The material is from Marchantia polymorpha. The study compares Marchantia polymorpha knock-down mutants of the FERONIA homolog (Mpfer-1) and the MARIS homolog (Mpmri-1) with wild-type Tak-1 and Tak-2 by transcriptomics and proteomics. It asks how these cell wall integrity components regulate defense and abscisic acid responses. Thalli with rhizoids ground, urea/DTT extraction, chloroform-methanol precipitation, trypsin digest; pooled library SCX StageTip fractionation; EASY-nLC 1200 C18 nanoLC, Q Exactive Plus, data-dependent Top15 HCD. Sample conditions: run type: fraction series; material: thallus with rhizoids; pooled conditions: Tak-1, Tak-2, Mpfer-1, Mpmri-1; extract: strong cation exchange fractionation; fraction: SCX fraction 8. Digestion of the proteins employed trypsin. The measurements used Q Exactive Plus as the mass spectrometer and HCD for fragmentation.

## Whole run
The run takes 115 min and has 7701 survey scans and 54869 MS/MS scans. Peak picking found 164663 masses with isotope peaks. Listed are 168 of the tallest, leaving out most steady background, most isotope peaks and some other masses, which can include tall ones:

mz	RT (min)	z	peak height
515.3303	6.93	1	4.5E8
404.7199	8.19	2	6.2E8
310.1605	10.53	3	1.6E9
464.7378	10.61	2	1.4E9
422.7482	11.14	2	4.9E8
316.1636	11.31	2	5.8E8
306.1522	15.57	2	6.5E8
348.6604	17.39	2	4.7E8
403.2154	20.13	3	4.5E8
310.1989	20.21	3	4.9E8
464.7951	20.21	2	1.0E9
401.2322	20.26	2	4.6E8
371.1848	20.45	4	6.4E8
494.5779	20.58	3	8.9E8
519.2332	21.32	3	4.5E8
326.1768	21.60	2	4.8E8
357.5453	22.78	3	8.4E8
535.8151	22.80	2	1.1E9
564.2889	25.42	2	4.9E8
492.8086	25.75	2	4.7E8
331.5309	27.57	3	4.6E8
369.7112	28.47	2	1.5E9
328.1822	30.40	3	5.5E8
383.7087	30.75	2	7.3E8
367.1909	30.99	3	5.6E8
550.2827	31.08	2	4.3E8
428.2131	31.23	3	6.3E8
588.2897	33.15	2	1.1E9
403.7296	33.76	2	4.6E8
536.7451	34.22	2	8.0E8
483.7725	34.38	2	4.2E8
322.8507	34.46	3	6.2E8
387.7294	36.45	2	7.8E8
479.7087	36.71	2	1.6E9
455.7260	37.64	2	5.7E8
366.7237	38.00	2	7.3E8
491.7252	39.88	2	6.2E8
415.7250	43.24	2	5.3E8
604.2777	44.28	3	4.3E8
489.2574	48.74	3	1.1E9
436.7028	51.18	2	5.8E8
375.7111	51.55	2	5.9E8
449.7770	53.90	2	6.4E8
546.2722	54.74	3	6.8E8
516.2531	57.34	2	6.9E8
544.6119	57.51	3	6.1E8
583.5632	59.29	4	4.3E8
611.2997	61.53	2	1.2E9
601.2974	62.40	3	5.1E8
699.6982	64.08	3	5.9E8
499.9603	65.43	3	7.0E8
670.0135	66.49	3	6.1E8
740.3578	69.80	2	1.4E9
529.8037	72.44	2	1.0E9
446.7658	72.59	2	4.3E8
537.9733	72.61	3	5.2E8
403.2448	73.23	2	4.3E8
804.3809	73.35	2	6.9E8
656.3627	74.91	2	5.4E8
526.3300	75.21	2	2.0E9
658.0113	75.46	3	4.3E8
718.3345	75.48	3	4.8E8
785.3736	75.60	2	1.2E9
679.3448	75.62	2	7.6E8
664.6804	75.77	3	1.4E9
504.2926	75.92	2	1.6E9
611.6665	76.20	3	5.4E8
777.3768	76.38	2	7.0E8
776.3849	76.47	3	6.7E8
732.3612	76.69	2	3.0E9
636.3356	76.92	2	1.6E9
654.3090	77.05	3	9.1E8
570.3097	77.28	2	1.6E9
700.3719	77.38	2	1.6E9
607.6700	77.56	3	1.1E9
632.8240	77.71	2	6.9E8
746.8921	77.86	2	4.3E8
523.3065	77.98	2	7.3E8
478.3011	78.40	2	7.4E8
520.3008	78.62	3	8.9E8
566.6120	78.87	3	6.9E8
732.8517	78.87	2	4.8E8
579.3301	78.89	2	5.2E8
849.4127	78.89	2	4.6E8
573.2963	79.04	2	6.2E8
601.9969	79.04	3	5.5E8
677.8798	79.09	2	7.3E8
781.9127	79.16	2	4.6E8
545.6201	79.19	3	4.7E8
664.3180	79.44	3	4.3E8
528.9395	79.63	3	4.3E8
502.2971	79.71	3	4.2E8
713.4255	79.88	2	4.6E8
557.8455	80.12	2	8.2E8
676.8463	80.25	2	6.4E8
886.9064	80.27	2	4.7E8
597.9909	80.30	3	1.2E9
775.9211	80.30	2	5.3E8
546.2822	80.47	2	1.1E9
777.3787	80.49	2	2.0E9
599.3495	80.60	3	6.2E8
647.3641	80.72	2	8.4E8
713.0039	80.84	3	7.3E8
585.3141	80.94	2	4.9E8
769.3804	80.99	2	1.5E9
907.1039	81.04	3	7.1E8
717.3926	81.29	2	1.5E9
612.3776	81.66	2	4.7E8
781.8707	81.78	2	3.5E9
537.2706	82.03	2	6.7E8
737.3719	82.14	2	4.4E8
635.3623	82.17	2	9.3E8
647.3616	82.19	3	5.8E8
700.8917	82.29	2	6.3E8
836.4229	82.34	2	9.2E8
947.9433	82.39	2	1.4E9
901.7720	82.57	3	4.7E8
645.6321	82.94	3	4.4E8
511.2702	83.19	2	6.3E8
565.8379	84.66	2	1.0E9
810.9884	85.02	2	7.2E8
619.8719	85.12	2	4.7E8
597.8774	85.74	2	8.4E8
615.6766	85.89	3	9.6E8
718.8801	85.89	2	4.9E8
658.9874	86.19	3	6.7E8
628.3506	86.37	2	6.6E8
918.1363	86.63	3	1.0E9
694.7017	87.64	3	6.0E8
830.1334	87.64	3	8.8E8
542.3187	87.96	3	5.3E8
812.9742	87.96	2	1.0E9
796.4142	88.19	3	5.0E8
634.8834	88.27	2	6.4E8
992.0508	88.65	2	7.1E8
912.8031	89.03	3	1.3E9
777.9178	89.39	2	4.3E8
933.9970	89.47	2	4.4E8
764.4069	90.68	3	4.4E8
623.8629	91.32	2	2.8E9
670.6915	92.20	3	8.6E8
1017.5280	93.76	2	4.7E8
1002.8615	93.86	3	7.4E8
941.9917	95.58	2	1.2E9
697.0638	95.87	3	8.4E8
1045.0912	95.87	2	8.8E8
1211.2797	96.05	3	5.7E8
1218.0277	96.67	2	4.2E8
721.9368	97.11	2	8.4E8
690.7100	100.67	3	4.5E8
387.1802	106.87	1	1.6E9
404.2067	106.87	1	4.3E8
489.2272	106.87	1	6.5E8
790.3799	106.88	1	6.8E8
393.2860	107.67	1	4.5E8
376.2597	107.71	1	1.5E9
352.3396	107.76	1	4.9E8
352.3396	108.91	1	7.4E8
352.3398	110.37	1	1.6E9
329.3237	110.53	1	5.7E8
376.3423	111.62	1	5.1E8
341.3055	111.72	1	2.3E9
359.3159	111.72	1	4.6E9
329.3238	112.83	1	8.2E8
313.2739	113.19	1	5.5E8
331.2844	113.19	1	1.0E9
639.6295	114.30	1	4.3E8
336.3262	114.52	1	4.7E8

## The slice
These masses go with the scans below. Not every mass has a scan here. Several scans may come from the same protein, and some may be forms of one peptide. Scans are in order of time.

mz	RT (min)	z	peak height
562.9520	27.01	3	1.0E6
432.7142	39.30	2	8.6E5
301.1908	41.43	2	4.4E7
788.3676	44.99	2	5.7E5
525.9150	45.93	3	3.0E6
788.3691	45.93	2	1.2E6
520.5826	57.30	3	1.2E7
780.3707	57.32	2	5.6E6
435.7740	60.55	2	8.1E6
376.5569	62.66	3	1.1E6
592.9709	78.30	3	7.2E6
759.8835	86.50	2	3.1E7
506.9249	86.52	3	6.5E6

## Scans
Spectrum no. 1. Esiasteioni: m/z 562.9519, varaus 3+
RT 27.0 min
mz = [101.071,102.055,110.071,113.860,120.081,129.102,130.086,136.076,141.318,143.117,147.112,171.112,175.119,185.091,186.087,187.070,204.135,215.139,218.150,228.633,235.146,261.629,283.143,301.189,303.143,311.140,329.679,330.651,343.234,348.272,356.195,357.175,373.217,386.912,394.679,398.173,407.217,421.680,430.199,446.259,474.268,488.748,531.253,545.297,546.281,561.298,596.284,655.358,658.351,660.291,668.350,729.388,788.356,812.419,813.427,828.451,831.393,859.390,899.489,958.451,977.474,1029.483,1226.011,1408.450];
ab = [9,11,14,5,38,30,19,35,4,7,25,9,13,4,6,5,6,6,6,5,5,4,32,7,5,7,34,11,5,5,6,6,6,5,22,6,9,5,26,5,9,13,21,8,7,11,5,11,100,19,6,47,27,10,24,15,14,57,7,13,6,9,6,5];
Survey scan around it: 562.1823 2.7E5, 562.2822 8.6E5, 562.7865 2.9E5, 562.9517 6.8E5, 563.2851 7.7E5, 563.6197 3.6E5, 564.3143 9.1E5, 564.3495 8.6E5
Peak annotations: Imm-Q (101.071); Imm-E (102.055); int AV-CO (143.117); int AV (171.112); y1 (175.119); int PS (185.091); int GE (187.070); y4-H2O++ (228.633); y6++ (329.679); b6++ (330.651); y3-NH3 (356.195); int APST (357.175); y3 (373.217); b7++ (394.679); b8-NH3++ (421.680); b8++ (430.199); y4 (474.268); b5 (531.253); y5 (561.298); y6 (658.351); b6 (660.291); y7 (729.388); b7 (788.356); y8 (828.451); a8 (831.393); b8 (859.390); y9 (899.489); b9 (958.451); b10 (1029.483)
What it could be:
#1 RSTGEEQAVAPSTPTR	very strong
Source protein: RIN4 pathogenic type III effector avirulence factor Avr cleavage site domain-containing protein (AXG93_4689s1490, A0A176WMZ1)

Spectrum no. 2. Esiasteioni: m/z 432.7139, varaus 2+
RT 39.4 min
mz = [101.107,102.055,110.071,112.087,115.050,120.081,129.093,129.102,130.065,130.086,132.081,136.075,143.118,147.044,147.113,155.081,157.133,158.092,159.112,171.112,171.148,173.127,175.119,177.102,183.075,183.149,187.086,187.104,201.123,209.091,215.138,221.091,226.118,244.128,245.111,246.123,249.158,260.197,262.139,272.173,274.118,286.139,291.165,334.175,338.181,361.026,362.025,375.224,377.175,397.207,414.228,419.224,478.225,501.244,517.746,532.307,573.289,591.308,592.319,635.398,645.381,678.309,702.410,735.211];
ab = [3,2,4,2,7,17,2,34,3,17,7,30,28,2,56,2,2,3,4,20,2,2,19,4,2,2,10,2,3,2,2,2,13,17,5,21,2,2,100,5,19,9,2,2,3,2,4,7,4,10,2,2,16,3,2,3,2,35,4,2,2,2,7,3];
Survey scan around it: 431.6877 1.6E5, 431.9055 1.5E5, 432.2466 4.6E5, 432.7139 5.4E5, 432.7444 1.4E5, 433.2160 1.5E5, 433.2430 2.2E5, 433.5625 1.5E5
Peak annotations: Imm-R-NH3 (112.087); y1-NH3 (158.092); y1 (175.119); a2 (246.123); b2 (274.118); y3 (377.175); y4 (478.225); y5 (591.308)
What it could be:
#1 SWITSDR	moderate
Source protein: Peroxidase (AXG93_3884s1170, A0A176WAT5), if the peptide is right
Probable second peptide in the scan: YGLLQSGK (2+), giving y1 (147.113); b2 (221.091); y3 (291.165); b3 (334.175); y4 (419.224); y5 (532.307); y7 (702.410)

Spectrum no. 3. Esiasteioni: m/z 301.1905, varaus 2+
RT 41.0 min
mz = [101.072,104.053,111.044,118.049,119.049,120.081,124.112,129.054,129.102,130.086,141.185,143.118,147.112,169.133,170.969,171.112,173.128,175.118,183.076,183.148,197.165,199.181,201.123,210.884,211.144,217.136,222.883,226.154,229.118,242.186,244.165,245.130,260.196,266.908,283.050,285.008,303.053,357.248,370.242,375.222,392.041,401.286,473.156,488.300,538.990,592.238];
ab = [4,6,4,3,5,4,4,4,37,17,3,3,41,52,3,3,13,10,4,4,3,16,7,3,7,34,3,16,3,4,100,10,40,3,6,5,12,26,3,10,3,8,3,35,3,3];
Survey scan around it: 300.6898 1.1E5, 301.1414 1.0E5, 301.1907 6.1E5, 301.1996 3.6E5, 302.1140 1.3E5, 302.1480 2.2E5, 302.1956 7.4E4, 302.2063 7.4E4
Peak annotations: no ion series assigned
What it could be: no reliable match

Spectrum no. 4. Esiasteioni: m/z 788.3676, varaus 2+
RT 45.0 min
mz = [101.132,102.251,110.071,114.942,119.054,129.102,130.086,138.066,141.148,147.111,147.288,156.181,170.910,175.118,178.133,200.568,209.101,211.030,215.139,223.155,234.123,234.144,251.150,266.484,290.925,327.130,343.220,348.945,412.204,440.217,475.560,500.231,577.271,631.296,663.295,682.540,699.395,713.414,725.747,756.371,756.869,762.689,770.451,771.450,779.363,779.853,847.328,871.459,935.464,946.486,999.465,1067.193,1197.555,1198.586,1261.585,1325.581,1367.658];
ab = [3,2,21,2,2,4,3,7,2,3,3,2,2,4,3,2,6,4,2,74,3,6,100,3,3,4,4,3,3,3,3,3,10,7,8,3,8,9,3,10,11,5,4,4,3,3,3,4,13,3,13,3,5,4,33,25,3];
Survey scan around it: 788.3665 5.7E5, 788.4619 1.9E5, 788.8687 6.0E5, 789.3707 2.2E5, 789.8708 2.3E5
Peak annotations: Imm-H (110.071); y1-H2O (129.102); y1-NH3 (130.086); y1 (147.111); a2 (223.155); y2 (234.144); b2 (251.150); int PND (327.130); y8++ (500.231); b5 (577.271); y11-CH4SO++ (631.296); y11++ (663.295); precursor-CH4SO++ (756.371); precursor-CH4SO++ iso1 (756.869); precursor-H2O++ (779.363); precursor-NH3++ (779.853); y8-CH4SO (935.464); y8 (999.465); y11-CH4SO (1261.585); y11 (1325.581)
What it could be:
#1 HLPNDPM[+15.9949]FQM[+15.9949]VSK	strong
Source protein: Citrate synthase (AXG93_4776s1100, A0A176VS79)

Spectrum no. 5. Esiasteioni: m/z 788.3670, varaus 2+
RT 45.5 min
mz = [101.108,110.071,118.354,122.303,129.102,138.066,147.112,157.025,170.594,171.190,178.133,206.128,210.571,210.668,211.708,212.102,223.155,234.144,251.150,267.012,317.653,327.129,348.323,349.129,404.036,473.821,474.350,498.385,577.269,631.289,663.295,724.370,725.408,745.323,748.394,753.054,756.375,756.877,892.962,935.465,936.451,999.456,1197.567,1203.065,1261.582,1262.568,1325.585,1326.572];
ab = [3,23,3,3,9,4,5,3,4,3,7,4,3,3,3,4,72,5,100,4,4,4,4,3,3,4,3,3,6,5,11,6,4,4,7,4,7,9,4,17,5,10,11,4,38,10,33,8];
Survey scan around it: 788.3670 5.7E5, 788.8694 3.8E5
Same precursor as scan 4. The peaks in common include that scan's b2, b5, y1, y2, y8, y11 and y11++.
Peak annotations: Imm-K (101.108); Imm-H (110.071); y1-H2O (129.102); y1 (147.112); int PN (212.102); a2 (223.155); y2 (234.144); b2 (251.150); int PND (327.129); b5 (577.269); y11++ (663.295); y8-CH4SO (935.465); y8 (999.456); y11-CH4SO (1261.582); y11 (1325.585)
What it could be:
#1 HLPNDPM[+15.9949]FQM[+15.9949]VSK	strong
Source protein: Citrate synthase (AXG93_4776s1100, A0A176VS79)

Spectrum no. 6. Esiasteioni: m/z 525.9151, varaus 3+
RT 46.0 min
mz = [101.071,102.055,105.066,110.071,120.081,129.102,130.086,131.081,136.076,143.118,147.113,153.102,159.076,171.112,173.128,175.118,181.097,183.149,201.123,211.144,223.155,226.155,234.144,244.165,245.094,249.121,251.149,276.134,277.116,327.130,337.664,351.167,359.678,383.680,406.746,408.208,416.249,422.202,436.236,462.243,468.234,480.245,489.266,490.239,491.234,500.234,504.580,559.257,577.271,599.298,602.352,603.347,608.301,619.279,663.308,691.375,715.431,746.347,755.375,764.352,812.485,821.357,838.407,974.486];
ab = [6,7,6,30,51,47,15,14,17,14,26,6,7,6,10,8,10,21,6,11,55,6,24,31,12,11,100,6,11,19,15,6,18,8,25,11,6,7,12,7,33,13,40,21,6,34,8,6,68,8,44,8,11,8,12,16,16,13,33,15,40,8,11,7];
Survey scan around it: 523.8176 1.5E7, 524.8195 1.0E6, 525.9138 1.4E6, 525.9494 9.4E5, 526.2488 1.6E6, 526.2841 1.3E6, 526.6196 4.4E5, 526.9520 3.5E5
Same neutral mass as scan 4, in a different charge state. The peaks in common include that scan's b2, b5, y1, y2 and y8++.
Peak annotations: Imm-Q (101.071); Imm-H (110.071); Imm-F (120.081); y1-H2O (129.102); y1-NH3 (130.086); y1 (147.113); int LP-CO (183.149); int LP (211.144); a2 (223.155); y2 (234.144); int PM[+15.9949] (245.094); b2 (251.149); int FQ (276.134); int PND (327.130); b6++ (337.664); y4-CH4SO (416.249); b4 (462.243); y8-CH4SO++ (468.234); y4 (480.245); y8-H2O++ (491.234); y8++ (500.234); precursor-CH4SO+++ (504.580); b5-H2O (559.257); b5 (577.271); y5 (608.301); y6-CH4SO (691.375); y6 (755.375); b7 (821.357); y7-CH4SO (838.407)
What it could be:
#1 HLPNDPM[+15.9949]FQM[+15.9949]VSK	very strong
Source protein: Citrate synthase (AXG93_4776s1100, A0A176VS79)

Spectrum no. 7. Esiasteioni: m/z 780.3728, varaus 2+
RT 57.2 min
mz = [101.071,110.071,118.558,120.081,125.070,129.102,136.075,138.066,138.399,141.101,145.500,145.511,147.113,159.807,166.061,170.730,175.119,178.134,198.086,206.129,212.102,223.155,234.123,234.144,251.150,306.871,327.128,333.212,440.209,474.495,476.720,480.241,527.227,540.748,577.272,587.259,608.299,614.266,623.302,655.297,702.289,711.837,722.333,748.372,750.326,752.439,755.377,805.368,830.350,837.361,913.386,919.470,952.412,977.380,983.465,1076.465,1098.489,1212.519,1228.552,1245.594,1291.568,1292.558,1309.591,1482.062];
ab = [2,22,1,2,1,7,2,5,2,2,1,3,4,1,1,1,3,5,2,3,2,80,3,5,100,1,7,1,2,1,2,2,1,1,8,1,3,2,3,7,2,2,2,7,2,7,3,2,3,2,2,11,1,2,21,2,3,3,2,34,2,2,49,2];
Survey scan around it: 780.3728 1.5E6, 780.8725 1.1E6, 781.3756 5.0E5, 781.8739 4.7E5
Relative to scan 5, the neutral mass is about 15.99 Da lighter. The peaks in common include that scan's b2, b5, y1 and y2. Moved by the same mass, divided by the ion's charge: that scan's y8 to 983.465, y11 to 1309.591, y11++ to 655.297.
Peak annotations: Imm-Q (101.071); Imm-H (110.071); Imm-F (120.081); y1-H2O (129.102); y1 (147.113); int PN (212.102); a2 (223.155); y2 (234.144); b2 (251.150); int PND (327.128); y3 (333.212); b8++ (476.720); y4 (480.241); b9++ (540.748); b5 (577.272); y5 (608.299); b10++ (614.266); y11-CH4SO++ (623.302); y11++ (655.297); int PNDPMF (702.289); y12++ (711.837); precursor-CH4SO++ (748.372); int PMFQM[+15.9949]V (750.326); y6 (755.377); b7 (805.368); y8-CH4SO (919.470); y8 (983.465); y9 (1098.489); y11-CH4SO (1245.594); y11-H2O (1291.568); y11-NH3 (1292.558); y11 (1309.591)
What it could be:
#1 HLPNDPMFQM[+15.9949]VSK	very strong
Source protein: Citrate synthase (AXG93_4776s1100, A0A176VS79)

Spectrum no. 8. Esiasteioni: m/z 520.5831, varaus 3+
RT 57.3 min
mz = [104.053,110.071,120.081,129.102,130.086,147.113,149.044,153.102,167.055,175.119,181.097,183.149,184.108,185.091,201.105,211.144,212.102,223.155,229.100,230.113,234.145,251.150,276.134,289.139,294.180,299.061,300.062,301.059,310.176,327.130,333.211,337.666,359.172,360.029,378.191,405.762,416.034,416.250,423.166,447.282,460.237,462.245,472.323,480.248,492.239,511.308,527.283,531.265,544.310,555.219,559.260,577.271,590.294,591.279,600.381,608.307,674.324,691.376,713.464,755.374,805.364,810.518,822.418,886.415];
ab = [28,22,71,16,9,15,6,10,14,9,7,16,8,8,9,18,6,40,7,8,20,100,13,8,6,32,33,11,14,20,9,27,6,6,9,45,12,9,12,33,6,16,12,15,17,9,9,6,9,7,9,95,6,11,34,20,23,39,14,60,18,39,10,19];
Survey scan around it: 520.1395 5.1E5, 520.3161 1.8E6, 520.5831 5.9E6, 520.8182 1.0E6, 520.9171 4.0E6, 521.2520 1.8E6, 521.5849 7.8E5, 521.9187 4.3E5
The same neutral mass as scan 7, in a different charge state and at about the same time. Recurring here: that scan's b5, b7, y1, y2, y3, y4, y5 and y6.
Peak annotations: Imm-M (104.053); Imm-H (110.071); Imm-F (120.081); y1-H2O (129.102); y1-NH3 (130.086); y1 (147.113); int LP-CO (183.149); int PN-CO (184.108); int PM-CO (201.105); int LP (211.144); int PN (212.102); a2 (223.155); int PM (229.100); y2 (234.145); b2 (251.150); int FQ (276.134); b5++ (289.139); int PND (327.130); y3 (333.211); b6++ (337.666); y6++ (378.191); y4-CH4SO (416.250); int FQM[+15.9949] (423.166); y8-CH4SO++ (460.237); b4 (462.245); y4 (480.248); y8++ (492.239); y5-CH4SO (544.310); int PNDPM (555.219); b5-H2O (559.260); b5 (577.271); y5-H2O (590.294); y5-NH3 (591.279); y5 (608.307); b6 (674.324); y6-CH4SO (691.376); y6 (755.374); b7 (805.364); y7-CH4SO (822.418); y7 (886.415)
What it could be:
#1 HLPNDPMFQM[+15.9949]VSK	very strong
Source protein: Citrate synthase (AXG93_4776s1100, A0A176VS79)
Probable second peptide in the scan: AGTPIQVVVR (2+), giving y1 (175.119); b3 (230.113); y4 (472.323); y5 (600.381); y6 (713.464); y7 (810.518)

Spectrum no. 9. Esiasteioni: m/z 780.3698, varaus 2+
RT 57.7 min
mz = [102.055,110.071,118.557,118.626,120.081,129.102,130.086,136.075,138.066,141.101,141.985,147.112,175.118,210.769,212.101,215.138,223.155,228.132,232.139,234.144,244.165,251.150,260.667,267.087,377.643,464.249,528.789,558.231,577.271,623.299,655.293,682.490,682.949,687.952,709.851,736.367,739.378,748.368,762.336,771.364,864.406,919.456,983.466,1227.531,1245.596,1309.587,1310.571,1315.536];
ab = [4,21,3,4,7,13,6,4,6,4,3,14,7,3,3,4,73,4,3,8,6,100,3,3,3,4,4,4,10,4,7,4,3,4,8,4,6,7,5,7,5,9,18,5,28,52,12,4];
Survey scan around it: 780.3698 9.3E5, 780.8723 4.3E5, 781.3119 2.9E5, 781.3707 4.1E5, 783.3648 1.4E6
Same neutral mass as scan 8, at another charge and at about the same time. A modification may sit on another residue here, which would move the fragments between the two sites. Shared peaks include scan 8's b2, b5, y1 and y2.
Peak annotations: Imm-H (110.071); Imm-F (120.081); y1-H2O (129.102); y1-NH3 (130.086); y1 (147.112); int PN (212.101); a2 (223.155); y2 (234.144); b2 (251.150); y4 (464.249); b5 (577.271); y11-CH4SO++ (623.299); y11++ (655.293); y6 (739.378); precursor-CH4SO++ (748.368); precursor-H2O++ (771.364); y8 (983.466); b10 (1227.531); y11-CH4SO (1245.596); y11 (1309.587)
What it could be:
#1 HLPNDPM[+15.9949]FQMVSK	very strong
Source protein: Citrate synthase (AXG93_4776s1100, A0A176VS79)

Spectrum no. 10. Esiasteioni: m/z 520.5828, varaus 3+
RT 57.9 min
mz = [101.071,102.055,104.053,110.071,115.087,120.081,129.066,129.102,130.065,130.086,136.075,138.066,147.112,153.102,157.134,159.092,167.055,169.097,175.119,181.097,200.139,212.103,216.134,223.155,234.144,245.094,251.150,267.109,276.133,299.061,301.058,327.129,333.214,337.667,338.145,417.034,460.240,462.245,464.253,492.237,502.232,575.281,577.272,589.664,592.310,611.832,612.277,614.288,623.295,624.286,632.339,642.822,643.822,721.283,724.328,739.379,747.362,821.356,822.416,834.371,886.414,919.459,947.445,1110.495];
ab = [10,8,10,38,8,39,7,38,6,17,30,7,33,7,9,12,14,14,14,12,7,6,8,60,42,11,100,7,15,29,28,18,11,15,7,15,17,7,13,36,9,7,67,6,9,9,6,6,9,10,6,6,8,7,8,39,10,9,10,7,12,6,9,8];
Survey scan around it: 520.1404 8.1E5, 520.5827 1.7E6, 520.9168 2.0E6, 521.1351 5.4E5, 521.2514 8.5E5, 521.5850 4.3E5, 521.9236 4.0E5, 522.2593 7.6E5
The same precursor as scan 8. A modification may sit on another residue here, which would move the fragments between the two sites. The peaks in common include scan 8's b4, b5, b6++, y1, y2, y3, y7 and y8++.
Peak annotations: Imm-Q (101.071); Imm-M (104.053); Imm-H (110.071); Imm-F (120.081); y1-H2O (129.102); y1-NH3 (130.086); y1 (147.112); int PN (212.103); y2-H2O (216.134); a2 (223.155); y2 (234.144); int PM[+15.9949] (245.094); b2 (251.150); int FQ (276.133); int PND (327.129); y3 (333.214); b6++ (337.667); y8-CH4SO++ (460.240); b4 (462.245); y4 (464.253); y8++ (492.237); y5-NH3 (575.281); b5 (577.272); y5 (592.310); y6 (739.379); b7 (821.356); y7-CH4SO (822.416); y7 (886.414)
What it could be:
#1 HLPNDPM[+15.9949]FQMVSK	very strong
Source protein: Citrate synthase (AXG93_4776s1100, A0A176VS79)

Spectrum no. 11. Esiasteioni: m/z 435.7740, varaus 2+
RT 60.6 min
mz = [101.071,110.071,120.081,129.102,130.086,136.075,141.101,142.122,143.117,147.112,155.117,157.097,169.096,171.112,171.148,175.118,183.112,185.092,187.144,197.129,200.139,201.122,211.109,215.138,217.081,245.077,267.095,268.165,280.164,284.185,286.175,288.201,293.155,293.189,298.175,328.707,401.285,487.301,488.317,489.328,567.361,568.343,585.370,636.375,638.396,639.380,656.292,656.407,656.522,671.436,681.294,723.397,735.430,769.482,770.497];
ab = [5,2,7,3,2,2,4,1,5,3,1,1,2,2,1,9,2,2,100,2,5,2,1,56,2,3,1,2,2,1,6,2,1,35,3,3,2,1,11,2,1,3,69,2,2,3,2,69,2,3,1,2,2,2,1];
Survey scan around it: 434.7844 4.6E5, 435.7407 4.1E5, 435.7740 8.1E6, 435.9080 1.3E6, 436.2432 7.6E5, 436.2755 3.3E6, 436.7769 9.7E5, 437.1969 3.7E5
Peak annotations: int AP-CO (141.101); int PS-CO (157.097); int AP (169.096); y1 (175.118); int SL-H2O (183.112); int PS (185.092); a2 (187.144); b2-H2O (197.129); int SL (201.122); b2 (215.138); b3-H2O (268.165); int PSL-H2O (280.164); y5-H2O++ (284.185); b3 (286.175); y2 (288.201); y5++ (293.189); int PSL (298.175); y6++ (328.707); y3 (401.285); y4 (488.317); y5-H2O (567.361); y5-NH3 (568.343); y5 (585.370); y6-H2O (638.396); y6-NH3 (639.380); y6 (656.407)
What it could be:
#1 TLAPSLLR	very strong
Source protein: Peroxidase (AXG93_3884s1170, A0A176WAT5)

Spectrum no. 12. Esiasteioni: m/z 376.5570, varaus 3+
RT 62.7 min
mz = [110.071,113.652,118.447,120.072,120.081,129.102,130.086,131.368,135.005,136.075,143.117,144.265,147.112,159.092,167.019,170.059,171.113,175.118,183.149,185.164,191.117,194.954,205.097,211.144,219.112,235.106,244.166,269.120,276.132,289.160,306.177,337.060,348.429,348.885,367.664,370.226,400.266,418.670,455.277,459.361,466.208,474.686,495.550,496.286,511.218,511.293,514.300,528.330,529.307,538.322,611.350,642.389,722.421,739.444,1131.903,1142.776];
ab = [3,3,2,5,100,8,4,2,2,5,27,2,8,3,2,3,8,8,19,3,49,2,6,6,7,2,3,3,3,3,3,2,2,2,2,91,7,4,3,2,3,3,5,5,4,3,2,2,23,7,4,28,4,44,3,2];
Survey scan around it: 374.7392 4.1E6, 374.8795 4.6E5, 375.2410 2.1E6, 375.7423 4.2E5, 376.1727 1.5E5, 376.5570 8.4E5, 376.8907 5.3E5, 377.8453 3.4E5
Peak annotations: Imm-F (120.081); y1-H2O (129.102); y1-NH3 (130.086); int GL-CO (143.117); y1 (147.112); int GL (171.113); int LP-CO (183.149); a2 (191.117); int FG (205.097); int LP (211.144); b2 (219.112); y2 (244.166); b3 (276.132); y6++ (370.226); y3 (400.266); y8++ (455.277); int PIER (496.286); y4-H2O (511.293); y4 (529.307); y5 (642.389); y6-NH3 (722.421); y6 (739.444)
What it could be:
#1 AFGLPIERPK	very strong
Source protein: Citrate synthase (AXG93_4776s1100, A0A176VS79)

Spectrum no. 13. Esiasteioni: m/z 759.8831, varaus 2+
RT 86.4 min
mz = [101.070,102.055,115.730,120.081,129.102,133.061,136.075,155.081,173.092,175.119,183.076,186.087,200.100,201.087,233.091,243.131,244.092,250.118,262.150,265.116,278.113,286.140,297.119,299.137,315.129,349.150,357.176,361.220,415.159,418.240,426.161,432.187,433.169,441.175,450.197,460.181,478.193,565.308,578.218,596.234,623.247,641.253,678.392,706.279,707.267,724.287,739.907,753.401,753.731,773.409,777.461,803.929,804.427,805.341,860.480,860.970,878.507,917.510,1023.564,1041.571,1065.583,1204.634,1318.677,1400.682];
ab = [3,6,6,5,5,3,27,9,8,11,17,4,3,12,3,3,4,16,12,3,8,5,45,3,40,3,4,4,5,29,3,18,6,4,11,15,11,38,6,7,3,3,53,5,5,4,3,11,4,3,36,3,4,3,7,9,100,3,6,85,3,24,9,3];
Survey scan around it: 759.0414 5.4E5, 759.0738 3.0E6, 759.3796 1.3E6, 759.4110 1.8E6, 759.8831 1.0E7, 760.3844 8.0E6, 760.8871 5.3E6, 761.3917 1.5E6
Peak annotations: a1 (102.055); Imm-F (120.081); Imm-Y (136.075); a2 (173.092); y1 (175.119); b2-H2O (183.076); int AN (186.087); b2 (201.087); int NY-CO (250.118); y2 (262.150); int YT (265.116); int NY (278.113); b3-H2O (297.119); b3 (315.129); int ANY (349.150); y3 (361.220); y4 (418.240); int NYY (441.175); a4 (450.197); b4-H2O (460.181); b4 (478.193); y5 (565.308); b5-H2O (623.247); b5 (641.253); y6 (678.392); b6-H2O (724.287); y7 (777.461); y8 (878.507); y9-H2O (1023.564); y9 (1041.571); y10 (1204.634); y11 (1318.677)
What it could be:
#1 EANYYTVLFGVSR	very strong
Source protein: Citrate synthase (AXG93_4776s1100, A0A176VS79)

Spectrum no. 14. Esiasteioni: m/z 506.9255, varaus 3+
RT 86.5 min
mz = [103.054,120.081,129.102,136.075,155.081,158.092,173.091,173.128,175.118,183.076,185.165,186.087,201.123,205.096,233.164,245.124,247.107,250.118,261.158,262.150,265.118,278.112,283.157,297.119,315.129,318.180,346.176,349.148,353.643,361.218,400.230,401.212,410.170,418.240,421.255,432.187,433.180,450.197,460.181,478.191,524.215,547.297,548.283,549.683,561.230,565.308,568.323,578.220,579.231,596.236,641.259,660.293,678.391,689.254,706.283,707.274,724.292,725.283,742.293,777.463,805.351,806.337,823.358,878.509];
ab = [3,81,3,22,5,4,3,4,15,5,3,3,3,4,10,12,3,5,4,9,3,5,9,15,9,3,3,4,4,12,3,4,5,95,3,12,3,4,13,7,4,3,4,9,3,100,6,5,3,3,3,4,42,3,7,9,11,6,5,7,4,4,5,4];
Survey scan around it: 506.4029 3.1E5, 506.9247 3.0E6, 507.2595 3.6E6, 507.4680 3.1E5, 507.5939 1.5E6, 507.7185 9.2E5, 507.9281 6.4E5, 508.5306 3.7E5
Same neutral mass as scan 13, at another charge and at about the same time. Recurring here: that scan's y1, y2, y3, y4, y5, y6, y7 and y8.
Peak annotations: Imm-F (120.081); Imm-Y (136.075); y1-NH3 (158.092); a2 (173.091); int TV-CO (173.128); y1 (175.118); b2-H2O (183.076); int AN (186.087); int TV (201.123); int FG (205.096); int LF-CO (233.164); y2-NH3 (245.124); int YT-H2O (247.107); int NY-CO (250.118); int LF (261.158); y2 (262.150); int YT (265.118); int NY (278.112); y5++ (283.157); b3-H2O (297.119); b3 (315.129); int LFG (318.180); int ANY (349.148); y3 (361.218); y4-H2O (400.230); y4-NH3 (401.212); y4 (418.240); a4 (450.197); b4-H2O (460.181); b4 (478.191); y5-H2O (547.297); y5-NH3 (548.283); y5 (565.308); b5 (641.259); y6 (678.391); b6-H2O (724.292); b6-NH3 (725.283); y7 (777.463); b7-H2O (823.358); y8 (878.509)
What it could be:
#1 EANYYTVLFGVSR	very strong
Source protein: Citrate synthase (AXG93_4776s1100, A0A176VS79)

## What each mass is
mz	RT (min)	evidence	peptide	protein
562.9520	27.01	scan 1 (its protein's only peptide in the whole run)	RSTGEEQAVAPSTPTR	RIN4 pathogenic type III effector avirulence factor Avr cleavage site domain-containing protein (A0A176WMZ1) (rests on one peptide)
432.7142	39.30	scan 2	SWITSDR (uncertain)	Peroxidase (A0A176WAT5), if the peptide is right
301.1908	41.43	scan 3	not assigned	-
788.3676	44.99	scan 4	HLPNDPM[+15.9949]FQM[+15.9949]VSK	Citrate synthase (A0A176VS79)
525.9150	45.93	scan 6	HLPNDPM[+15.9949]FQM[+15.9949]VSK	Citrate synthase (A0A176VS79)
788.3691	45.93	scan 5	HLPNDPM[+15.9949]FQM[+15.9949]VSK	Citrate synthase (A0A176VS79)
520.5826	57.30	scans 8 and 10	HLPNDPMFQM[+15.9949]VSK	Citrate synthase (A0A176VS79)
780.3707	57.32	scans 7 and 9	HLPNDPMFQM[+15.9949]VSK	Citrate synthase (A0A176VS79)
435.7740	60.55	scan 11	TLAPSLLR	Peroxidase (A0A176WAT5)
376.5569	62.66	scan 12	AFGLPIERPK	Citrate synthase (A0A176VS79)
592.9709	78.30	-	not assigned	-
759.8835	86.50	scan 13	EANYYTVLFGVSR	Citrate synthase (A0A176VS79)
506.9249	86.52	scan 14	EANYYTVLFGVSR	Citrate synthase (A0A176VS79)

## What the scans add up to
- Scans 4, 5, 6, 7, 8, 9, 10, 12, 13 and 14: 3 peptides of Citrate synthase (AXG93_4776s1100, A0A176VS79). These scans cover residues 364-376, 413-425 and 438-447 of its 468 residues.